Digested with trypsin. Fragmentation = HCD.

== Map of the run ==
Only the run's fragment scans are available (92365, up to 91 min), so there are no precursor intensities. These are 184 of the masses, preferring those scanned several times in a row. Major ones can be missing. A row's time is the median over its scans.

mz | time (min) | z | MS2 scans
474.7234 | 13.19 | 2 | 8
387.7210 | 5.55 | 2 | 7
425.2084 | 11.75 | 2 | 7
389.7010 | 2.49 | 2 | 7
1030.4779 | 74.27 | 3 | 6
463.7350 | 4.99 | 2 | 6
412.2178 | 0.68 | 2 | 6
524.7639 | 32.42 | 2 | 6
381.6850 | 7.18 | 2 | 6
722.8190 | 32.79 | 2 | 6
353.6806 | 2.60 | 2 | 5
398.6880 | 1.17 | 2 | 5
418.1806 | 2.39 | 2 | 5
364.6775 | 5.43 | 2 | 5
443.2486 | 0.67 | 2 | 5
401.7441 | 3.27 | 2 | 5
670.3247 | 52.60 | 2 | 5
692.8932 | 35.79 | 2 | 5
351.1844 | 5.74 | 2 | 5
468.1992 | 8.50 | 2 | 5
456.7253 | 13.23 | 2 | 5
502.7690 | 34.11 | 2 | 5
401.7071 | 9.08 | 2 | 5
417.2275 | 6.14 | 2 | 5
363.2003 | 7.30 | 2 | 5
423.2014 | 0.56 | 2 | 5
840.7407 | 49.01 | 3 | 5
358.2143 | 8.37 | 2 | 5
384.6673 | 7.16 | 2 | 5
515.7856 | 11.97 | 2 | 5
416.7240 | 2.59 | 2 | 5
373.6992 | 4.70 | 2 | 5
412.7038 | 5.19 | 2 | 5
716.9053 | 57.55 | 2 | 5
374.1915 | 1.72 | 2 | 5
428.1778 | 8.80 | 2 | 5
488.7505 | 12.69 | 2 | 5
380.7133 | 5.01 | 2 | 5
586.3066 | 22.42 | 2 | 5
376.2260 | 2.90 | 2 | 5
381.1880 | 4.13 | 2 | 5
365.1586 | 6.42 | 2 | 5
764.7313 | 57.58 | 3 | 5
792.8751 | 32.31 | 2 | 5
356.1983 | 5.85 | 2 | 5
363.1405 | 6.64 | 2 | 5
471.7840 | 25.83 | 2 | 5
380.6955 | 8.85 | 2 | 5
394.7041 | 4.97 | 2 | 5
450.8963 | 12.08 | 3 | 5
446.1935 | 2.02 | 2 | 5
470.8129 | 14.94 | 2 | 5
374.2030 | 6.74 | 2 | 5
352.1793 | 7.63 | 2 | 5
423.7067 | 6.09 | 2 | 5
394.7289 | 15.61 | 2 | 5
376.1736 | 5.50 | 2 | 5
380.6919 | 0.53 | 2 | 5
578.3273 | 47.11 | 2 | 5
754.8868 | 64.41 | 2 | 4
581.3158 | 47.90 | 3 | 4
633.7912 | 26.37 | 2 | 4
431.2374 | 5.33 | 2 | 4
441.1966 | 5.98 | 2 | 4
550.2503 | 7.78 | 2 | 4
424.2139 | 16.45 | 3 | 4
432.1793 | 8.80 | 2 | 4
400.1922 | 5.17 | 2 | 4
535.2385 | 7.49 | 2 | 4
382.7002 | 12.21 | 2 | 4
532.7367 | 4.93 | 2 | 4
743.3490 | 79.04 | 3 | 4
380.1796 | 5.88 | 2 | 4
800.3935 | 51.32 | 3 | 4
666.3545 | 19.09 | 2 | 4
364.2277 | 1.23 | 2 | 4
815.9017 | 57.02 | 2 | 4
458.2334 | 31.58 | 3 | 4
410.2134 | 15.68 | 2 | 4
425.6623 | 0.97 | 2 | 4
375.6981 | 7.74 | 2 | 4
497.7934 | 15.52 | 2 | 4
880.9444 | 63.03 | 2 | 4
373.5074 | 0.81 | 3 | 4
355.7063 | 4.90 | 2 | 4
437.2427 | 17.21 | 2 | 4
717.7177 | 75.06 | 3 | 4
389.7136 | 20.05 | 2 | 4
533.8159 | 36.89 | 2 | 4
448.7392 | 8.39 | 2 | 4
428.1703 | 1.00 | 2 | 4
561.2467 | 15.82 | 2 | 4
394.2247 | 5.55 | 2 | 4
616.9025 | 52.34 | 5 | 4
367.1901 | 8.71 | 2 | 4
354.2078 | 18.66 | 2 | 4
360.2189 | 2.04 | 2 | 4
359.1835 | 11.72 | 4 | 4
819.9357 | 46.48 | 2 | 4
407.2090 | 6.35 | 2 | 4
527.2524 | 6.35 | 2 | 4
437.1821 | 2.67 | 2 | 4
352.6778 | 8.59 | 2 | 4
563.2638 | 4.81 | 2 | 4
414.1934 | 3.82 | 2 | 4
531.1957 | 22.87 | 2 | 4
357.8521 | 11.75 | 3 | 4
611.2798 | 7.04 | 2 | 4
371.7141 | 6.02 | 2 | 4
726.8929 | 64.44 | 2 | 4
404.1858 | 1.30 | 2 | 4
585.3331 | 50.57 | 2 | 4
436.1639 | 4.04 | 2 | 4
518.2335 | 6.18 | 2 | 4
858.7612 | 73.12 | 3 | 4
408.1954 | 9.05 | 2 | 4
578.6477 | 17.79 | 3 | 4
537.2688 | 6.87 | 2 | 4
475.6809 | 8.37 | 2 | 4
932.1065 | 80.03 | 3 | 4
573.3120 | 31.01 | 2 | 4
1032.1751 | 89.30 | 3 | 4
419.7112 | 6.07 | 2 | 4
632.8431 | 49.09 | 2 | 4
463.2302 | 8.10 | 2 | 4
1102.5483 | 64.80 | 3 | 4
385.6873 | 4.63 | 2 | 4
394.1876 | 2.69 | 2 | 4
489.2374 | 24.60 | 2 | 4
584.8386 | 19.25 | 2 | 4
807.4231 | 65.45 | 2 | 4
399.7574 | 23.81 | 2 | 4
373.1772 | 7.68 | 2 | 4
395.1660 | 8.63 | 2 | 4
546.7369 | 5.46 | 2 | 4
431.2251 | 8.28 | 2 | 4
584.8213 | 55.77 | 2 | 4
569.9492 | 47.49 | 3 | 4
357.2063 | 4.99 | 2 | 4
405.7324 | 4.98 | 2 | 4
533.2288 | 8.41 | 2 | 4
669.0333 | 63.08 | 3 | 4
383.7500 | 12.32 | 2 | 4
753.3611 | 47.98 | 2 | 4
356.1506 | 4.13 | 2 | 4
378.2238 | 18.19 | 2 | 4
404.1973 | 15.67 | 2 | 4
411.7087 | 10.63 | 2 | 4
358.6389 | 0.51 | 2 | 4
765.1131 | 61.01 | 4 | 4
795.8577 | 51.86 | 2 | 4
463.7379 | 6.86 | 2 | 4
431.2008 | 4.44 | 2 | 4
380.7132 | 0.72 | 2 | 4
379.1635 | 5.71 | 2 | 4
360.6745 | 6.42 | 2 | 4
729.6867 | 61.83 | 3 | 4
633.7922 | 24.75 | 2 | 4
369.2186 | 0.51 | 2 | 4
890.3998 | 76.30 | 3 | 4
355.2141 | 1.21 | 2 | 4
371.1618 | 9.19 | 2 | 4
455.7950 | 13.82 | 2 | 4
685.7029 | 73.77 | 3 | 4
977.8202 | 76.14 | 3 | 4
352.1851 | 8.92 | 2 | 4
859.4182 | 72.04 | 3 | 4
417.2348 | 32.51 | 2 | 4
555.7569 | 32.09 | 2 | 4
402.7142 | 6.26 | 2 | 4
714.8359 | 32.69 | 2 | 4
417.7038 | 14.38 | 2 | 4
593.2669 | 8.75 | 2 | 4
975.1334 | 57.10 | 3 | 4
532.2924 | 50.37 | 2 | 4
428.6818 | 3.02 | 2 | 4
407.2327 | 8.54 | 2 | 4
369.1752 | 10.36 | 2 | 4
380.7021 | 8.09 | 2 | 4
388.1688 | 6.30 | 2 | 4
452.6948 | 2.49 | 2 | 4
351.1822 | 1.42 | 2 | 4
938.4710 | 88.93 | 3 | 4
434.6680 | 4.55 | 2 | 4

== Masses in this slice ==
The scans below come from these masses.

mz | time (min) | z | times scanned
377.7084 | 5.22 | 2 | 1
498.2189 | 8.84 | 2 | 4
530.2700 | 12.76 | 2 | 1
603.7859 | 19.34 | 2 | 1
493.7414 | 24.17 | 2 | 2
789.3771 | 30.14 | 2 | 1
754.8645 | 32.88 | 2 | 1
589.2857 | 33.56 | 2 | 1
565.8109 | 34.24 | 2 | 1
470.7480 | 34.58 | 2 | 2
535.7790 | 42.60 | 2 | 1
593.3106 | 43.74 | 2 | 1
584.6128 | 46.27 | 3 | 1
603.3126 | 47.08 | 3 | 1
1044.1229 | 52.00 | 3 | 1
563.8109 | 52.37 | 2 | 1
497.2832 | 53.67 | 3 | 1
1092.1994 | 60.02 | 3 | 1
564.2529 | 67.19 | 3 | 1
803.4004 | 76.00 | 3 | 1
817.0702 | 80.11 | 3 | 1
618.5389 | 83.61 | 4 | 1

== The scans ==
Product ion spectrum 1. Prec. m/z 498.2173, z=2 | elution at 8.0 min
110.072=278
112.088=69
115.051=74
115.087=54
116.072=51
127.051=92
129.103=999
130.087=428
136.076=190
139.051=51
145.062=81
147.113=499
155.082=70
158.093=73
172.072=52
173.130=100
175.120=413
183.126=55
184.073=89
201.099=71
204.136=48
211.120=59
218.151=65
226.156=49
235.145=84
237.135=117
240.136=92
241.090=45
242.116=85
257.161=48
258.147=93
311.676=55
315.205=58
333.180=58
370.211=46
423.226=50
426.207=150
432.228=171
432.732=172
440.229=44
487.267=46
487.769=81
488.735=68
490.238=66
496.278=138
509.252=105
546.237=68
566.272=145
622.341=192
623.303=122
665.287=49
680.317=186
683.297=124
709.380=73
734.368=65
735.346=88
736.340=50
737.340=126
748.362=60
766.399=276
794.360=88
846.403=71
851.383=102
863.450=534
Best match: GSGGGGGGYGGGR
Estimated confidence: near certain
Annotation: y1 175.120, imm(Y) 136.076, y8 680.317, y6 566.272, y9 737.340, y5 509.252, y11 851.383, b2-18 127.051, b3-18 184.073, y10 794.360, b2 145.062, y1-17 158.093, imm(R-17) 112.088, int(GGG) 172.072

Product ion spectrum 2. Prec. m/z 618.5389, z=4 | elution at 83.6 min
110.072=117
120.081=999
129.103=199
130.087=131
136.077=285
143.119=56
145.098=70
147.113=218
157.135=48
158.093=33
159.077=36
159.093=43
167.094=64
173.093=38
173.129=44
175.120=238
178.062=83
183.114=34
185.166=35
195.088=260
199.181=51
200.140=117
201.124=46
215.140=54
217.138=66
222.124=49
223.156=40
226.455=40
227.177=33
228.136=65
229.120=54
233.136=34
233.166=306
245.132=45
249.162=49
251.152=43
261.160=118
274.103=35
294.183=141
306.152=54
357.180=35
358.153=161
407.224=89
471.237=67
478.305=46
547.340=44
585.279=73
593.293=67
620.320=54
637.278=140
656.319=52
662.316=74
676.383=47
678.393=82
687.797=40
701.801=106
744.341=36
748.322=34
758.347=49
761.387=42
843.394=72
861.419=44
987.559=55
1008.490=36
Best match: MLVYQDLISGDELLSDSFPYK, carrying a potassium ion in place of a proton (+37.956 Da) at an undetermined site
Estimated confidence: toss-up
Annotation: imm(F) 120.081, imm(Y) 136.077, y1 147.113, y1-18 129.103, y1-17 130.087, y3 407.224, y7 843.394, a2 217.138, b2 245.132, y15^2 861.419, int(QDL) 357.180, y13^2 748.322

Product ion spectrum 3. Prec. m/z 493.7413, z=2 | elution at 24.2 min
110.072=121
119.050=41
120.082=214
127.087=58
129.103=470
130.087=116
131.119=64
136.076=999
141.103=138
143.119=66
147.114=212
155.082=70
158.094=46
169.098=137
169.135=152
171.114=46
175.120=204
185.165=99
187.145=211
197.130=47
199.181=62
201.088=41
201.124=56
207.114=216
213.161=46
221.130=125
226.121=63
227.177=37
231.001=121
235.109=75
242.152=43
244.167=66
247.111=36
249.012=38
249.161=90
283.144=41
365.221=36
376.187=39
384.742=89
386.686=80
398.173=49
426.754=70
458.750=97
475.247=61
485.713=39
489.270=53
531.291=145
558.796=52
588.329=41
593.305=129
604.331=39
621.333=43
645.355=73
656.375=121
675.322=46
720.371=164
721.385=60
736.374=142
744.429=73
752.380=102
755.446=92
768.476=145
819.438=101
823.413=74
Best match: YAMQQAFK
Estimated confidence: near certain
Annotation: imm(Y) 136.076, y1-18 129.103, a2 207.114, imm(F) 120.082, y1 147.114, y1-17 130.087, y6 752.380, b2 235.109, y7 823.413, y5 621.333, y3 365.221

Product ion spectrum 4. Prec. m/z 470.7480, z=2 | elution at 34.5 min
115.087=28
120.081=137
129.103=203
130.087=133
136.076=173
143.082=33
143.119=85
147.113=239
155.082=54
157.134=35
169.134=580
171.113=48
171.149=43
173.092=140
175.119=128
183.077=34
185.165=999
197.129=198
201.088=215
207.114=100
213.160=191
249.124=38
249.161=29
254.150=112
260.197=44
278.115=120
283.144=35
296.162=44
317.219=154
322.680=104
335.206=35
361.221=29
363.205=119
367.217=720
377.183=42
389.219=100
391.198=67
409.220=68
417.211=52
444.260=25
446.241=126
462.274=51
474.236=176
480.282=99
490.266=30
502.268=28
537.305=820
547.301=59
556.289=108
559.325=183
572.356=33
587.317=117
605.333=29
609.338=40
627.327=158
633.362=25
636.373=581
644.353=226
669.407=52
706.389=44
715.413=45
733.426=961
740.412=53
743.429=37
Best match: EALAFYAR
Estimated confidence: very likely
Annotation: b2 201.088, imm(Y) 136.076, y5 627.327, a2 173.092, imm(F) 120.081, y1 175.119, y4 556.289, y3 409.220, y6 740.412, b3-18 296.162, b2-18 183.077

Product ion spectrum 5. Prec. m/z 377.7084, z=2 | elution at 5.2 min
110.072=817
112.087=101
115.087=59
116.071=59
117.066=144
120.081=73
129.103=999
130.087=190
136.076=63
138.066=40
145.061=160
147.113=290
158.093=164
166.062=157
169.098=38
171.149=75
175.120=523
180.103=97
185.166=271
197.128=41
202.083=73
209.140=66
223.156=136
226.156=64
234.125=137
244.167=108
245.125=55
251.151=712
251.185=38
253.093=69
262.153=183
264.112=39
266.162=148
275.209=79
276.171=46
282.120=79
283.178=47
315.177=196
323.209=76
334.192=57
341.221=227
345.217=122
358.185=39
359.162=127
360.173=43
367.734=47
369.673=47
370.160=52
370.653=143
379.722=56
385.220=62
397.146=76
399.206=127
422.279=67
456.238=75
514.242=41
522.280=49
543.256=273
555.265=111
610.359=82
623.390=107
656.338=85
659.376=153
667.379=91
Best match: SGSTFKK
Estimated confidence: very likely
Annotation: y1-18 129.103, y1 147.113, y1-17 130.087, b2 145.061, a2 117.066, y6 667.379, y5 610.359, y2 275.209, imm(F) 120.081, y3 422.279, y6^2 334.192

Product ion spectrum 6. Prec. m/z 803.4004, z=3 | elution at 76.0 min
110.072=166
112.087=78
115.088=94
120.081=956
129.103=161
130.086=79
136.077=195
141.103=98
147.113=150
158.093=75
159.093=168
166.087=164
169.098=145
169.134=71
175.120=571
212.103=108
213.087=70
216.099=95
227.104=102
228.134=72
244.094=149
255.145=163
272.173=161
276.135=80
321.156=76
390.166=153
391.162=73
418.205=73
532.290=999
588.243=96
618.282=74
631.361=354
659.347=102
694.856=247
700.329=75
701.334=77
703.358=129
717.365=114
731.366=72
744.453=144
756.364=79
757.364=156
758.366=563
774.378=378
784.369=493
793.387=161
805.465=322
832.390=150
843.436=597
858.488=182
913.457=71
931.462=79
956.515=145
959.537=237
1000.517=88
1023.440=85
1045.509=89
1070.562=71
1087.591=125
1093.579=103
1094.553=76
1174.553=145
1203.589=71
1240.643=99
Best match: FDGALNVDVNEFQTNLVPYPR
Estimated confidence: near certain
Annotation: y4 532.290, imm(F) 120.081, y1 175.120, y5 631.361, y8 959.537, imm(Y) 136.077, y7 858.488, y2-17 255.145, y2 272.173, b8 832.390, int(NE) 244.094, b11 1174.553, y6 744.453, y9 1087.591, b7 717.365, int(TN) 216.099, b10 1045.509, y17-18^2 1000.517, int(FQ) 276.135, b9 931.462, imm(R-17) 112.087, b7-17 700.329, y1-17 158.093, b6 618.282, y3-17 418.205, b4 391.162, int(LN) 228.134, y9-17 1070.562, b9-18 913.457

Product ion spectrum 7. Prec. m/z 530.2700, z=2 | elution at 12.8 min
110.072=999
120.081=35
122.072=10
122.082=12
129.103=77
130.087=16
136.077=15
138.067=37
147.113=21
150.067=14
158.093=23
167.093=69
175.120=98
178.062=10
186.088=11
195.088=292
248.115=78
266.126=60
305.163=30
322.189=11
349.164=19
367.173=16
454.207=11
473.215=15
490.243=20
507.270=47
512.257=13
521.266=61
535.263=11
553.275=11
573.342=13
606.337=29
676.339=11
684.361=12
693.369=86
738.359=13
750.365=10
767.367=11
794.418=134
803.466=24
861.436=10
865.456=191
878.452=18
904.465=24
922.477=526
Best match: HGATSVGQFR
Estimated confidence: near certain
Annotation: imm(H) 110.072, y9 922.477, b2 195.088, y8 865.456, y7 794.418, y1 175.120, y6 693.369, b3-18 248.115, a2 167.093, p-18^2 521.266, b3 266.126, y4 507.270, imm(F) 120.081, y2-17 305.163, y5 606.337, y9-18 904.465, y1-17 158.093, y4-17 490.243, b4-18 349.164, b4 367.173, b8 738.359, int(GQ) 186.088, b5 454.207, y6-17 676.339, b6 553.275, b6-18 535.263, y2 322.189

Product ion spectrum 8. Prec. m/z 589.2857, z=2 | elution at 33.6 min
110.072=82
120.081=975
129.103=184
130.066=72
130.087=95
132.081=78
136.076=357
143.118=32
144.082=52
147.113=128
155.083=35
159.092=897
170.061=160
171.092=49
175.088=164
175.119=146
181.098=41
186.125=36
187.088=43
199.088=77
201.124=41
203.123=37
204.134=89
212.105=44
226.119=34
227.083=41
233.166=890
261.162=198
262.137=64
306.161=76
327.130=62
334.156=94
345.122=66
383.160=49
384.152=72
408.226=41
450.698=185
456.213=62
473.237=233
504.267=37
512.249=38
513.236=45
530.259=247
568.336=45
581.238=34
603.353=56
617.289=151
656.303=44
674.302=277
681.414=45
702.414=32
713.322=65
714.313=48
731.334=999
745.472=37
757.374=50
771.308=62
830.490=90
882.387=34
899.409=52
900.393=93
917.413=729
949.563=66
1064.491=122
Best match: IFWGGSGPNDK
Estimated confidence: near certain
Annotation: y8 731.334, imm(F) 120.081, imm(W) 159.092, a2 233.166, y9 917.413, y7 674.302, y5 530.259, y4 473.237, b2 261.162, y9-17^2 450.698, y1-18 129.103, y6 617.289, y1 147.113, y10 1064.491, y1-17 130.087, int(FW) 334.156, y9-17 900.393, int(FW-28) 306.161, int(GPND) 384.152, y8-18 713.322, y2 262.137, y4-17 456.213, int(PND) 327.130, b9-17 899.409, y8-17 714.313, y5-17 513.236, int(PN) 212.105, y7-18 656.303, y5-18 512.249, b4 504.267, int(GP) 155.083

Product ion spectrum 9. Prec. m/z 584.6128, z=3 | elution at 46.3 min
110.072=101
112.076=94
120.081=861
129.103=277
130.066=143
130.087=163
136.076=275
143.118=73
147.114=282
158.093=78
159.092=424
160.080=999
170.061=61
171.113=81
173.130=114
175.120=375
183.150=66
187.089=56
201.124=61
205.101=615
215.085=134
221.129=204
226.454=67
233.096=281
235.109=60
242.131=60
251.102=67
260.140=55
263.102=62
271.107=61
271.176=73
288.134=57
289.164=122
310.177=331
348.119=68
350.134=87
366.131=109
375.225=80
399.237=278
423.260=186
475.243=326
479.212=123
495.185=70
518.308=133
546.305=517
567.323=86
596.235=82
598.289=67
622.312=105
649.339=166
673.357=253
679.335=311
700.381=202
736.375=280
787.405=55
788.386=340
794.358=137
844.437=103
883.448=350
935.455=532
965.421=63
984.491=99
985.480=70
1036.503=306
Best match: RLEFPGSGNDGFWNR
Estimated confidence: near certain
Annotation: imm(F) 120.081, b4 546.305, imm(W) 159.092, y1 175.120, y3 475.243, y5 679.335, b3 399.237, b6 700.381, y6 794.358, a4 518.308, y2 289.164, y4 622.312, b8 844.437, y1-17 158.093, y8 965.421
Looks chimeric with: MTFDSYLYK [z=2] - y1 147.114, b2 233.096, y2 310.177, y3 423.260, y5 673.357, y6 788.386, y7 935.455, y8 1036.503

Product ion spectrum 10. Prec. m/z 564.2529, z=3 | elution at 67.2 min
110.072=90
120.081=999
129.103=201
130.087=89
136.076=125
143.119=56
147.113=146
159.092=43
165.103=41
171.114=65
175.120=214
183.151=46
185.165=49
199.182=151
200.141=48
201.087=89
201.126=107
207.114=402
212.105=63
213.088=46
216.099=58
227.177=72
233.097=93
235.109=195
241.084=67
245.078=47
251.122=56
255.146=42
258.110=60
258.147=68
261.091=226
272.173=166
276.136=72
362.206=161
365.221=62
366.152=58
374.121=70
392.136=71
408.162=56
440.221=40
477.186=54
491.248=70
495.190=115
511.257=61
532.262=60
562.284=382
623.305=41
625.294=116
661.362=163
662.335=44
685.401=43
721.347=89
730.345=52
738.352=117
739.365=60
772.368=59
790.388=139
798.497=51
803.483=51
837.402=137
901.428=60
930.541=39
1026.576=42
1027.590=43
Best match: SFMEMFQEVAESQK
Estimated confidence: near certain
Annotation: imm(F) 120.081, a2 207.114, y5 562.284, int(ME) 261.091, y1-18 129.103, b2 235.109, y6 661.362, y3 362.206, y1 147.113, y7 790.388, b4 495.190, int(ME-28) 233.097, y1-17 130.087, int(AE) 201.087, int(FQ) 276.136, y4 491.248, y2-17 258.147, int(VA) 171.114, int(QE) 258.110, y8-17 901.428, int(SQ) 216.099, b3 366.152, int(VA-28) 143.119, int(FME) 408.162, b4-18 477.186

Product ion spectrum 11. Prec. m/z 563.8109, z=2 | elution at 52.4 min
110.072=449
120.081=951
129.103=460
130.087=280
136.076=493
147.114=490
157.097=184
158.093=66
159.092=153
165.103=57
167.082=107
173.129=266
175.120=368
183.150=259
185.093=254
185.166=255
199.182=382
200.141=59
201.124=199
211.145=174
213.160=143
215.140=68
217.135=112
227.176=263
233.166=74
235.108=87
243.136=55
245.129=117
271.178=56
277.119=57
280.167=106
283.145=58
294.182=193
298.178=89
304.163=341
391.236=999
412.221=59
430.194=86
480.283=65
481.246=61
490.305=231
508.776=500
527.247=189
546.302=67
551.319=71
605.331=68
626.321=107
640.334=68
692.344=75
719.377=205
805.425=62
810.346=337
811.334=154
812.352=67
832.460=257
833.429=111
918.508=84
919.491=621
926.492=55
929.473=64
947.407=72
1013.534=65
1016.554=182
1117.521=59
Best match: LSDFLAYAVK
Estimated confidence: very likely
Annotation: imm(F) 120.081, imm(Y) 136.076, y1 147.114, y1-18 129.103, y1-17 130.087, a2 173.129, b2 201.124, y5 551.319, y4 480.283, y9 1013.534, y8 926.492

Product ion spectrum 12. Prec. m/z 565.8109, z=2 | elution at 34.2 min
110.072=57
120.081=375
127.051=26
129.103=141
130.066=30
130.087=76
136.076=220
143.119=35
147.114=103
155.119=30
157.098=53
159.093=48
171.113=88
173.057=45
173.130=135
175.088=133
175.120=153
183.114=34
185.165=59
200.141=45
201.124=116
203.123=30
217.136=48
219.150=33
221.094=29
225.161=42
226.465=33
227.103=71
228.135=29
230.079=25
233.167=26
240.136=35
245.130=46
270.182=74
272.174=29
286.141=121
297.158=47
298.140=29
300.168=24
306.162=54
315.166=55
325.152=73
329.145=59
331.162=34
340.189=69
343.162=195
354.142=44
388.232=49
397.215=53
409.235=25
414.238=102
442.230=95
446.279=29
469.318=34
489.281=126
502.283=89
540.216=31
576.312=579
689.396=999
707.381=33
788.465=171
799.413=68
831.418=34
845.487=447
Best match: GDLGVISTAAAR
Estimated confidence: likely
Next best: GDLGVLSTAAAR - long shot
The sequence fits with Ile and with Leu.
Annotation (best match): y7 689.396, y6 576.312, y9 845.487, b4 343.162, y8 788.465, y1 175.120, int(GV-28) 129.103, int(IS-28) 173.130, y5 489.281, b3 286.141, int(IS) 201.124, y9-18^2 414.238, b5 442.230, int(LG) 171.113, int(LGV) 270.182, b4-18 325.152, a4 315.166, int(GV) 157.098, y4 388.232, b2 173.057, int(LG-28) 143.119, int(IS-18) 183.114, int(STAA) 331.162, y3-17 300.168

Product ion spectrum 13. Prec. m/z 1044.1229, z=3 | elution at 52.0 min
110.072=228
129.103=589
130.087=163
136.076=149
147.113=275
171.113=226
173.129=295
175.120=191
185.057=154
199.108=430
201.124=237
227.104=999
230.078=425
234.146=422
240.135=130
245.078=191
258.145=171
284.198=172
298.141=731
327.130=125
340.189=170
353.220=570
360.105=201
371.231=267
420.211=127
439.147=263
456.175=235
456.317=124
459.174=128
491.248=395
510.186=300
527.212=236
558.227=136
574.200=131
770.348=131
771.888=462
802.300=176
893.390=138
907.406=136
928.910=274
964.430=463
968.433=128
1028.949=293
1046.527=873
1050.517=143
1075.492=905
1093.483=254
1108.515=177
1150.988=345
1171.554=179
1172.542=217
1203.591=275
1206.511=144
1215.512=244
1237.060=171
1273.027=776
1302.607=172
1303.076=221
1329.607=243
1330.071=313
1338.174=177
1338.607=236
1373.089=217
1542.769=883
Best match: DNPEAMEEDVDDEVPEIKPAHFEESMK
Estimated confidence: near certain
Annotation: y9 1075.492, y13 1542.769, int(PEA) 298.141, y1-18 129.103, int(EIK-18) 353.220, y13^2 771.888, b2 230.078, b5-17 510.186, y1 147.113, y10 1203.591, int(EIK) 371.231, b4-17 439.147, b5 527.212, b4 456.175, imm(H) 110.072, y20^2 1172.542, int(DDE) 360.105, y21^2 1237.060, int(PEI) 340.189, y1-17 130.087, y7 907.406, int(PEAME) 558.227, y6 770.348, int(EDVD) 459.174, b3 327.130

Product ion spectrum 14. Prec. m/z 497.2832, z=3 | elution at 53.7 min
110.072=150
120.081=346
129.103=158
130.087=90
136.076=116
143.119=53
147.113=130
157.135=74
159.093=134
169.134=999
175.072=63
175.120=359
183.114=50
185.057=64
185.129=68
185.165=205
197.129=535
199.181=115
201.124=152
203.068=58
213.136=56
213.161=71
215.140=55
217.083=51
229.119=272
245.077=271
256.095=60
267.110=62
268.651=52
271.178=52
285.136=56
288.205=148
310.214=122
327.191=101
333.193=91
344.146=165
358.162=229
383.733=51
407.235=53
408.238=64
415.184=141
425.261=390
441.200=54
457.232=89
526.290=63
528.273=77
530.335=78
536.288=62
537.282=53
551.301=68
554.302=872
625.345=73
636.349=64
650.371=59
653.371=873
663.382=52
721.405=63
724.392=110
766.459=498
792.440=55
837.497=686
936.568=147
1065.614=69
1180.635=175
Best match: PVIDEVALVEHLR
Estimated confidence: near certain
Annotation: a2 169.134, y5 653.371, y4 554.302, y7 837.497, b2 197.129, y6 766.459, y3 425.261, y1 175.120, int(ID) 229.119, int(DE) 245.077, int(IDE) 358.162, int(VI-28) 185.165, y10 1180.635, int(DEV) 344.146, int(ID-28) 201.124, imm(H) 110.072, y2 288.205, y8 936.568, int(DEVA) 415.184, b3 310.214, b7 724.392, y5^2 327.191, int(VIDE) 457.232, int(AL-28) 157.135, int(VI) 213.161, y9 1065.614, int(AL) 185.129, y3-17 408.238, y5-17 636.349, int(EH) 267.110, y3^2 213.136, y4-17 537.282, b4-18 407.235, y4-18^2 268.651, y2-17 271.178, int(DE-28) 217.083, y6^2 383.733

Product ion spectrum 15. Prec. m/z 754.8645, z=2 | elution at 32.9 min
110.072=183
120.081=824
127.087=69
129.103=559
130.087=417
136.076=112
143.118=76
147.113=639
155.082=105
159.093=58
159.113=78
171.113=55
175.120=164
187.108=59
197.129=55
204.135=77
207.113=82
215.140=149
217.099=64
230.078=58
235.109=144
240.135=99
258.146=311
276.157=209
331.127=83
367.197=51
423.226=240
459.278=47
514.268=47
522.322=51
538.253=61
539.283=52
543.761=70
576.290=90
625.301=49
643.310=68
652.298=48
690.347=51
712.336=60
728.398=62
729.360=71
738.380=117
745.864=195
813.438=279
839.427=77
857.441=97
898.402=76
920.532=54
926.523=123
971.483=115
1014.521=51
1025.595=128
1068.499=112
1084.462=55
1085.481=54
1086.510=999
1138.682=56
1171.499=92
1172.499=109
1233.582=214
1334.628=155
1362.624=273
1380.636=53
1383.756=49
Best match: ELDRELTNDFEK
Estimated confidence: near certain
Annotation: b9 1086.510, imm(F) 120.081, y1 147.113, y1-18 129.103, y1-17 130.087, y2-18 258.146, b11 1362.624, y3 423.226, b10 1233.582, y2 276.157, p-18^2 745.864, a11 1334.628, a2 215.140, b6-18 738.380, b8 971.483, b9-18 1068.499, b7 857.441, y9^2 576.290, int(TND) 331.127, b7-18 839.427, b9^2 543.761, b5 643.310, y4 538.253, int(ND) 230.078, y11^2 690.347, b5-18 625.301, y5 652.298, b4 514.268

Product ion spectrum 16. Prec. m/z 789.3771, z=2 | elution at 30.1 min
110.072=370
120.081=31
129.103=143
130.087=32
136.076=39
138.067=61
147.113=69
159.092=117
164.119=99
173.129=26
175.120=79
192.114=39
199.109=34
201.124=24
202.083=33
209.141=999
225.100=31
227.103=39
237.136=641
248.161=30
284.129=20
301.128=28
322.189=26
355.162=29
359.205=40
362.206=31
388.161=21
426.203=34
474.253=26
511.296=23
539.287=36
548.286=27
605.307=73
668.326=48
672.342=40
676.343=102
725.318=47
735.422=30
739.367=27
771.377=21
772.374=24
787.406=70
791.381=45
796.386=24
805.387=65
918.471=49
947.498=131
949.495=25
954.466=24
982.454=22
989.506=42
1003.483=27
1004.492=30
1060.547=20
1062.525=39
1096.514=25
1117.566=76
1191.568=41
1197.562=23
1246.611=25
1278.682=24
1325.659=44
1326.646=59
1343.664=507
Best match: HSEVSSLIGGGYEDK
Estimated confidence: toss-up
Annotation: imm(H) 110.072, y1-18 129.103, y1 147.113, y13-18^2 668.326, y7 725.318, imm(Y) 136.076, y1-17 130.087, b2 225.100

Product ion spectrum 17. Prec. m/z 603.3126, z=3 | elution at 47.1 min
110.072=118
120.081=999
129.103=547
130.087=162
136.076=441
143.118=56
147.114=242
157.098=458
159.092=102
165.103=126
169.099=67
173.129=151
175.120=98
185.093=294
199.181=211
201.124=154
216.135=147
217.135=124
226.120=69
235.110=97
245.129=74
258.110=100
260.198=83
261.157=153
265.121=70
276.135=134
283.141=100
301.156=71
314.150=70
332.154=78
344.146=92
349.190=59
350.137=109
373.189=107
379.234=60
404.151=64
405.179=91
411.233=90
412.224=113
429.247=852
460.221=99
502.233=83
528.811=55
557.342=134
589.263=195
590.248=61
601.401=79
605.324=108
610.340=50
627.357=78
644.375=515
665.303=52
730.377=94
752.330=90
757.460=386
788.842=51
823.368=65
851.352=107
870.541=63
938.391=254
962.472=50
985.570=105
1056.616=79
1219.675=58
Best match: SPFQEYADILSKPANK
Estimated confidence: near certain
Annotation: imm(F) 120.081, y4 429.247, y1-18 129.103, y6 644.375, a2 157.098, imm(Y) 136.076, y7 757.460, b2 185.093, b8 938.391, y1 147.114, b5 589.263, y1-17 130.087, int(LS) 201.124, y2 261.157, int(LS-28) 173.129, int(SK) 216.135, y5 557.342, int(FQ) 276.135, int(PF-28) 217.135, y4-17 412.224, int(YAD) 350.137, int(PFQ) 373.189, y9 985.570, int(PAN) 283.141, int(QE) 258.110, b4 460.221, int(YA) 235.110, y13-17^2 730.377, int(FQE) 405.179, b6 752.330, int(PFQE) 502.233, y10 1056.616, y6-17 627.357, int(PF) 245.129, b3-18 314.150, int(PA) 169.099, b7 823.368, y8 870.541, y7^2 379.234, y11 1219.675, y10^2 528.811, y11^2 610.340

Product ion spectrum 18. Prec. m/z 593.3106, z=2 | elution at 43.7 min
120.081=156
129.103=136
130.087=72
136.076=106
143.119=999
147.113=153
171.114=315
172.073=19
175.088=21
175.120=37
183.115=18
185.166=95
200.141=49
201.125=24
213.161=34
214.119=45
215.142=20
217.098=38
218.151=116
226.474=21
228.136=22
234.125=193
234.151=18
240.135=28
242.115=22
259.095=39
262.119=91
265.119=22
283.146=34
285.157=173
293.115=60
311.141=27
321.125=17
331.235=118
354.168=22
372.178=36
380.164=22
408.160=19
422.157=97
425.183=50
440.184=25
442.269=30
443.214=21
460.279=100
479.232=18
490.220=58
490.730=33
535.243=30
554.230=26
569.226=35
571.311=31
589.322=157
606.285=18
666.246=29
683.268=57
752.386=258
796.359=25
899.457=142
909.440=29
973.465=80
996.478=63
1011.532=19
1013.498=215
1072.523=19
Best match: AVNFYEELAK at M+2
Estimated confidence: very likely
Annotation: a2 143.119, b2 171.114, y6 752.386, y8 1013.498, int(NF-28) 234.125, b3 285.157, y5 589.322, imm(F) 120.081, y1 147.113, y7 899.457, y1-18 129.103, y3 331.235, y2 218.151, imm(Y) 136.076, y4 460.279, int(YEE) 422.157, int(NF) 262.119, y1-17 130.087, y8-17 996.478, int(YE) 293.115, int(NFY) 425.183, y2-18 200.141, int(VN) 214.119, int(EE) 259.095, int(EEL) 372.178, int(FYEE) 569.226, int(FY-28) 283.146, y5-18 571.311, int(YEEL) 535.243, y4-18 442.269, int(FY) 311.141, int(NFYE) 554.230, int(FYE) 440.184, y2-17 201.125, int(YE-28) 265.119, int(EEL-18) 354.168, int(EELA) 443.214

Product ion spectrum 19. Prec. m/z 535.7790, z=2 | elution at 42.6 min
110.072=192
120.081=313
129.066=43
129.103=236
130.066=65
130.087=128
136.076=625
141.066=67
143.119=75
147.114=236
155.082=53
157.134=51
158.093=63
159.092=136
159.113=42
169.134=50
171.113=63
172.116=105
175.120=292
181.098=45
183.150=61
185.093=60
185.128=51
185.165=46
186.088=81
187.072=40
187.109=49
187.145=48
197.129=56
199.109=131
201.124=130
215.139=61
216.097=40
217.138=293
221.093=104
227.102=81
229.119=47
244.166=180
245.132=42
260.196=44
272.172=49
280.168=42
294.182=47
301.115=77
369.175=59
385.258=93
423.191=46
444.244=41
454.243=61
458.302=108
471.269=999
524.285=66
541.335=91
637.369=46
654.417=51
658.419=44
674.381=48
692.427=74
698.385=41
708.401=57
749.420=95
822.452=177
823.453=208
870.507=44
Best match: ADSVIQYFK
Estimated confidence: likely
Annotation: imm(Y) 136.076, imm(F) 120.081, y1 147.114, y1-18 129.103, y1-17 130.087, y2 294.182, y5 698.385, b2 187.072

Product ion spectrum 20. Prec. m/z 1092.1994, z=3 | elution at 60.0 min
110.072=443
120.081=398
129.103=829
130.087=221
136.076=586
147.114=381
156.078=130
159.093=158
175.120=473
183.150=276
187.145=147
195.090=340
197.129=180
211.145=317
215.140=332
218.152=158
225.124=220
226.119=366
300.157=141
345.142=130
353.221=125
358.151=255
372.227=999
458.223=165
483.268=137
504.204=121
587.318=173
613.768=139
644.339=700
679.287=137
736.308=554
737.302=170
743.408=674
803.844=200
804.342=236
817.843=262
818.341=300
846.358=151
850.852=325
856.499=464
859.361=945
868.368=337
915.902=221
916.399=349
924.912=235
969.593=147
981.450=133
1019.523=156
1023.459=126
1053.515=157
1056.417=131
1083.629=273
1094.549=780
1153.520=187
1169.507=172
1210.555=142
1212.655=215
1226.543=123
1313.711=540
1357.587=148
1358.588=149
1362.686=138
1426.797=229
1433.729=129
Best match: NPYEYHHDLGMNYTLITENLIVGSQPQK
Estimated confidence: near certain
Annotation: y3 372.227, b14-18^2 859.361, y1-18 129.103, y6 644.339, y7 743.408, imm(Y) 136.076, b12^2 736.308, y12 1313.711, y8 856.499, imm(H) 110.072, y1 147.114, int(QP) 226.119, b15-17^2 916.399, b14^2 868.368, int(TL) 215.140, b13^2+i 818.341, y10 1083.629, b13^2 817.843, b6 804.342, b15^2 924.912, y13 1426.797, b15-18^2 915.902, y1-17 130.087, y11 1212.655, b19^2 1153.520, int(TL-18) 197.129, y5 587.318, b9 1169.507, int(TL-28) 187.145, b10^2 613.768, b11^2 679.287, b16^2 981.450, b8 1056.417, int(TEN) 345.142, b17-17^2 1023.459, b10 1226.543

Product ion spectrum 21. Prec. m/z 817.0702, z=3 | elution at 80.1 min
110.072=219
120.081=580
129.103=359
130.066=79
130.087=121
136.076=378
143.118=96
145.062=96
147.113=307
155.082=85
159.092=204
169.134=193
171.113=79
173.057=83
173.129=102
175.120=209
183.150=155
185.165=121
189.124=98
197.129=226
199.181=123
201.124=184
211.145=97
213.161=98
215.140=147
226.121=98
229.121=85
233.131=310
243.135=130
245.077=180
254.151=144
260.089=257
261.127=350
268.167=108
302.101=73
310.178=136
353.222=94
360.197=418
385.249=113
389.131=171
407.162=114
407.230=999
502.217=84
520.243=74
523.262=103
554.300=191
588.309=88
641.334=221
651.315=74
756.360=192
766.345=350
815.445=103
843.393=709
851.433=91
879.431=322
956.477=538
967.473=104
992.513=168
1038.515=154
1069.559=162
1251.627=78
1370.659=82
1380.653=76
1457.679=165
Best match: M[Oxidation]LVYQDLISGDELLSDSFPYK
Estimated confidence: near certain
Annotation: y3 407.230, y7 843.393, imm(F) 120.081, y8 956.477, b3 360.197, imm(Y) 136.076, y1-18 129.103, b2 261.127, b6 766.345, b7 879.431, a2 233.131, y1 147.113, int(SGD) 260.089, b2-64 197.129, y5 641.334, y6 756.360, y4 554.300, int(IS) 201.124, int(DE) 245.077, int(SGDE) 389.131, b8 992.513, y13 1457.679, y9 1069.559, int(EL-28) 215.140, y2 310.178, int(EL) 243.135, y1-17 130.087, int(LV-28) 185.165, b4 523.262, int(IS-28) 173.129, int(LV) 213.161, int(SG) 145.062, a7 851.433, int(DL) 229.121, int(GD) 173.057, y12 1370.659, b12 1380.653, int(YQDL) 520.243, b5 651.315, int(GDE) 302.101

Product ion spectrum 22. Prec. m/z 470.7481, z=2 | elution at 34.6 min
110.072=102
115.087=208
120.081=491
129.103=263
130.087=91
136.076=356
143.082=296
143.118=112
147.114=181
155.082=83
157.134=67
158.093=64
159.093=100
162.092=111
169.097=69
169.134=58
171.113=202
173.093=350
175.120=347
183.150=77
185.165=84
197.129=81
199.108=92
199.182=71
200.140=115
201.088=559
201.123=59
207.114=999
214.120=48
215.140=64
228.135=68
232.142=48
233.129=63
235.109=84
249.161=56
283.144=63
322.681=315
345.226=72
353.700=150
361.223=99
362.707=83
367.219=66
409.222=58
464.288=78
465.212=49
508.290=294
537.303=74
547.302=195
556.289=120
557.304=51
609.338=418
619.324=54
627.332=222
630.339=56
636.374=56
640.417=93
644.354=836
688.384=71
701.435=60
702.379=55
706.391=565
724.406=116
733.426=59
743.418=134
Best match: SFPTYLGR
Estimated confidence: very likely
Next best: EALAFYAR - long shot
Another sequence also explains some of the peaks.
Annotation (best match): a2 207.114, y6 706.391, imm(F) 120.081, y5 609.338, imm(Y) 136.076, y1 175.120, y4 508.290, y6^2 353.700, b2 235.109, y3 345.226, y6-18 688.384, y1-17 158.093, y2 232.142

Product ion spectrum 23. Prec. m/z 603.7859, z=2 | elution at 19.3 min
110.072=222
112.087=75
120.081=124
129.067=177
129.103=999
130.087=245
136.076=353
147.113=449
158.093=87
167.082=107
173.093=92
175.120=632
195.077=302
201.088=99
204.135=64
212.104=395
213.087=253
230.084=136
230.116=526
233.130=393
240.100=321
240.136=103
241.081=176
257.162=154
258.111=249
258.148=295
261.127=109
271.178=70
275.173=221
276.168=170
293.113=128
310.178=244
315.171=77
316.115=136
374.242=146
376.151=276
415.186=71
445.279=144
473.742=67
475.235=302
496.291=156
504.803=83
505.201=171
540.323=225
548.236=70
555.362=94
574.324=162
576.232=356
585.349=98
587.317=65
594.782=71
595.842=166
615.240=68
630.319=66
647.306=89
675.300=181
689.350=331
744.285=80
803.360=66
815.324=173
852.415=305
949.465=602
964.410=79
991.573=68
Best match: QEPYDEAVQK
Estimated confidence: near certain
Annotation: y1-18 129.103, y8 949.465, a2 230.116, y1 147.113, int(PY-28) 233.130, int(PYDEA) 576.232, imm(Y) 136.076, y6 689.350, b2-18 240.100, y7 852.415, y8^2 475.235, y2-17 258.148, int(PYD) 376.151, b2 258.111, y1-17 130.087, y2 275.173, int(PYDEAV) 675.300, b2-17 241.081, b7-18 815.324, y5 574.324, y2-18 257.162, y3 374.242, y4 445.279, int(DEA) 316.115, int(PY) 261.127, int(EA) 201.088, int(EA-28) 173.093, b6-18 744.285, p-18^2 594.782, int(DEAV) 415.186, b5-18 615.240

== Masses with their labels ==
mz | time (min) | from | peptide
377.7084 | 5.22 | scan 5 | SGSTFKK
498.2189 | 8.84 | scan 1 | GSGGGGGGYGGGR
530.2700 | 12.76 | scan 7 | HGATSVGQFR
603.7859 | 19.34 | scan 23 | QEPYDEAVQK
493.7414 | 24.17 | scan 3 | YAMQQAFK
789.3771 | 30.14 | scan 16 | HSEVSSLIGGGYEDK (uncertain)
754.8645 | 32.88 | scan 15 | ELDRELTNDFEK
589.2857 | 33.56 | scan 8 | IFWGGSGPNDK
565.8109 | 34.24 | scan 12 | GDLGVISTAAAR (I or L uncertain)
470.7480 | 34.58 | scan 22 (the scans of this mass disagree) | SFPTYLGR
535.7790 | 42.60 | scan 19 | ADSVIQYFK (uncertain)
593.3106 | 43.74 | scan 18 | AVNFYEELAK at M+2
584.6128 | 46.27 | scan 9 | RLEFPGSGNDGFWNR
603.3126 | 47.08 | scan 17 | SPFQEYADILSKPANK
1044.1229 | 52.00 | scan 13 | DNPEAMEEDVDDEVPEIKPAHFEESMK
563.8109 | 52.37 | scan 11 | LSDFLAYAVK
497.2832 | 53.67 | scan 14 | PVIDEVALVEHLR
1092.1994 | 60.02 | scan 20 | NPYEYHHDLGMNYTLITENLIVGSQPQK
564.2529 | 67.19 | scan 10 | SFMEMFQEVAESQK
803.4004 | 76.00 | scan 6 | FDGALNVDVNEFQTNLVPYPR
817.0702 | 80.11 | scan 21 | M[Oxidation]LVYQDLISGDELLSDSFPYK
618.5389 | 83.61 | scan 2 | MLVYQDLISGDELLSDSFPYK with a potassium ion in place of a proton (+37.956 Da); the site is not settled (only a guess)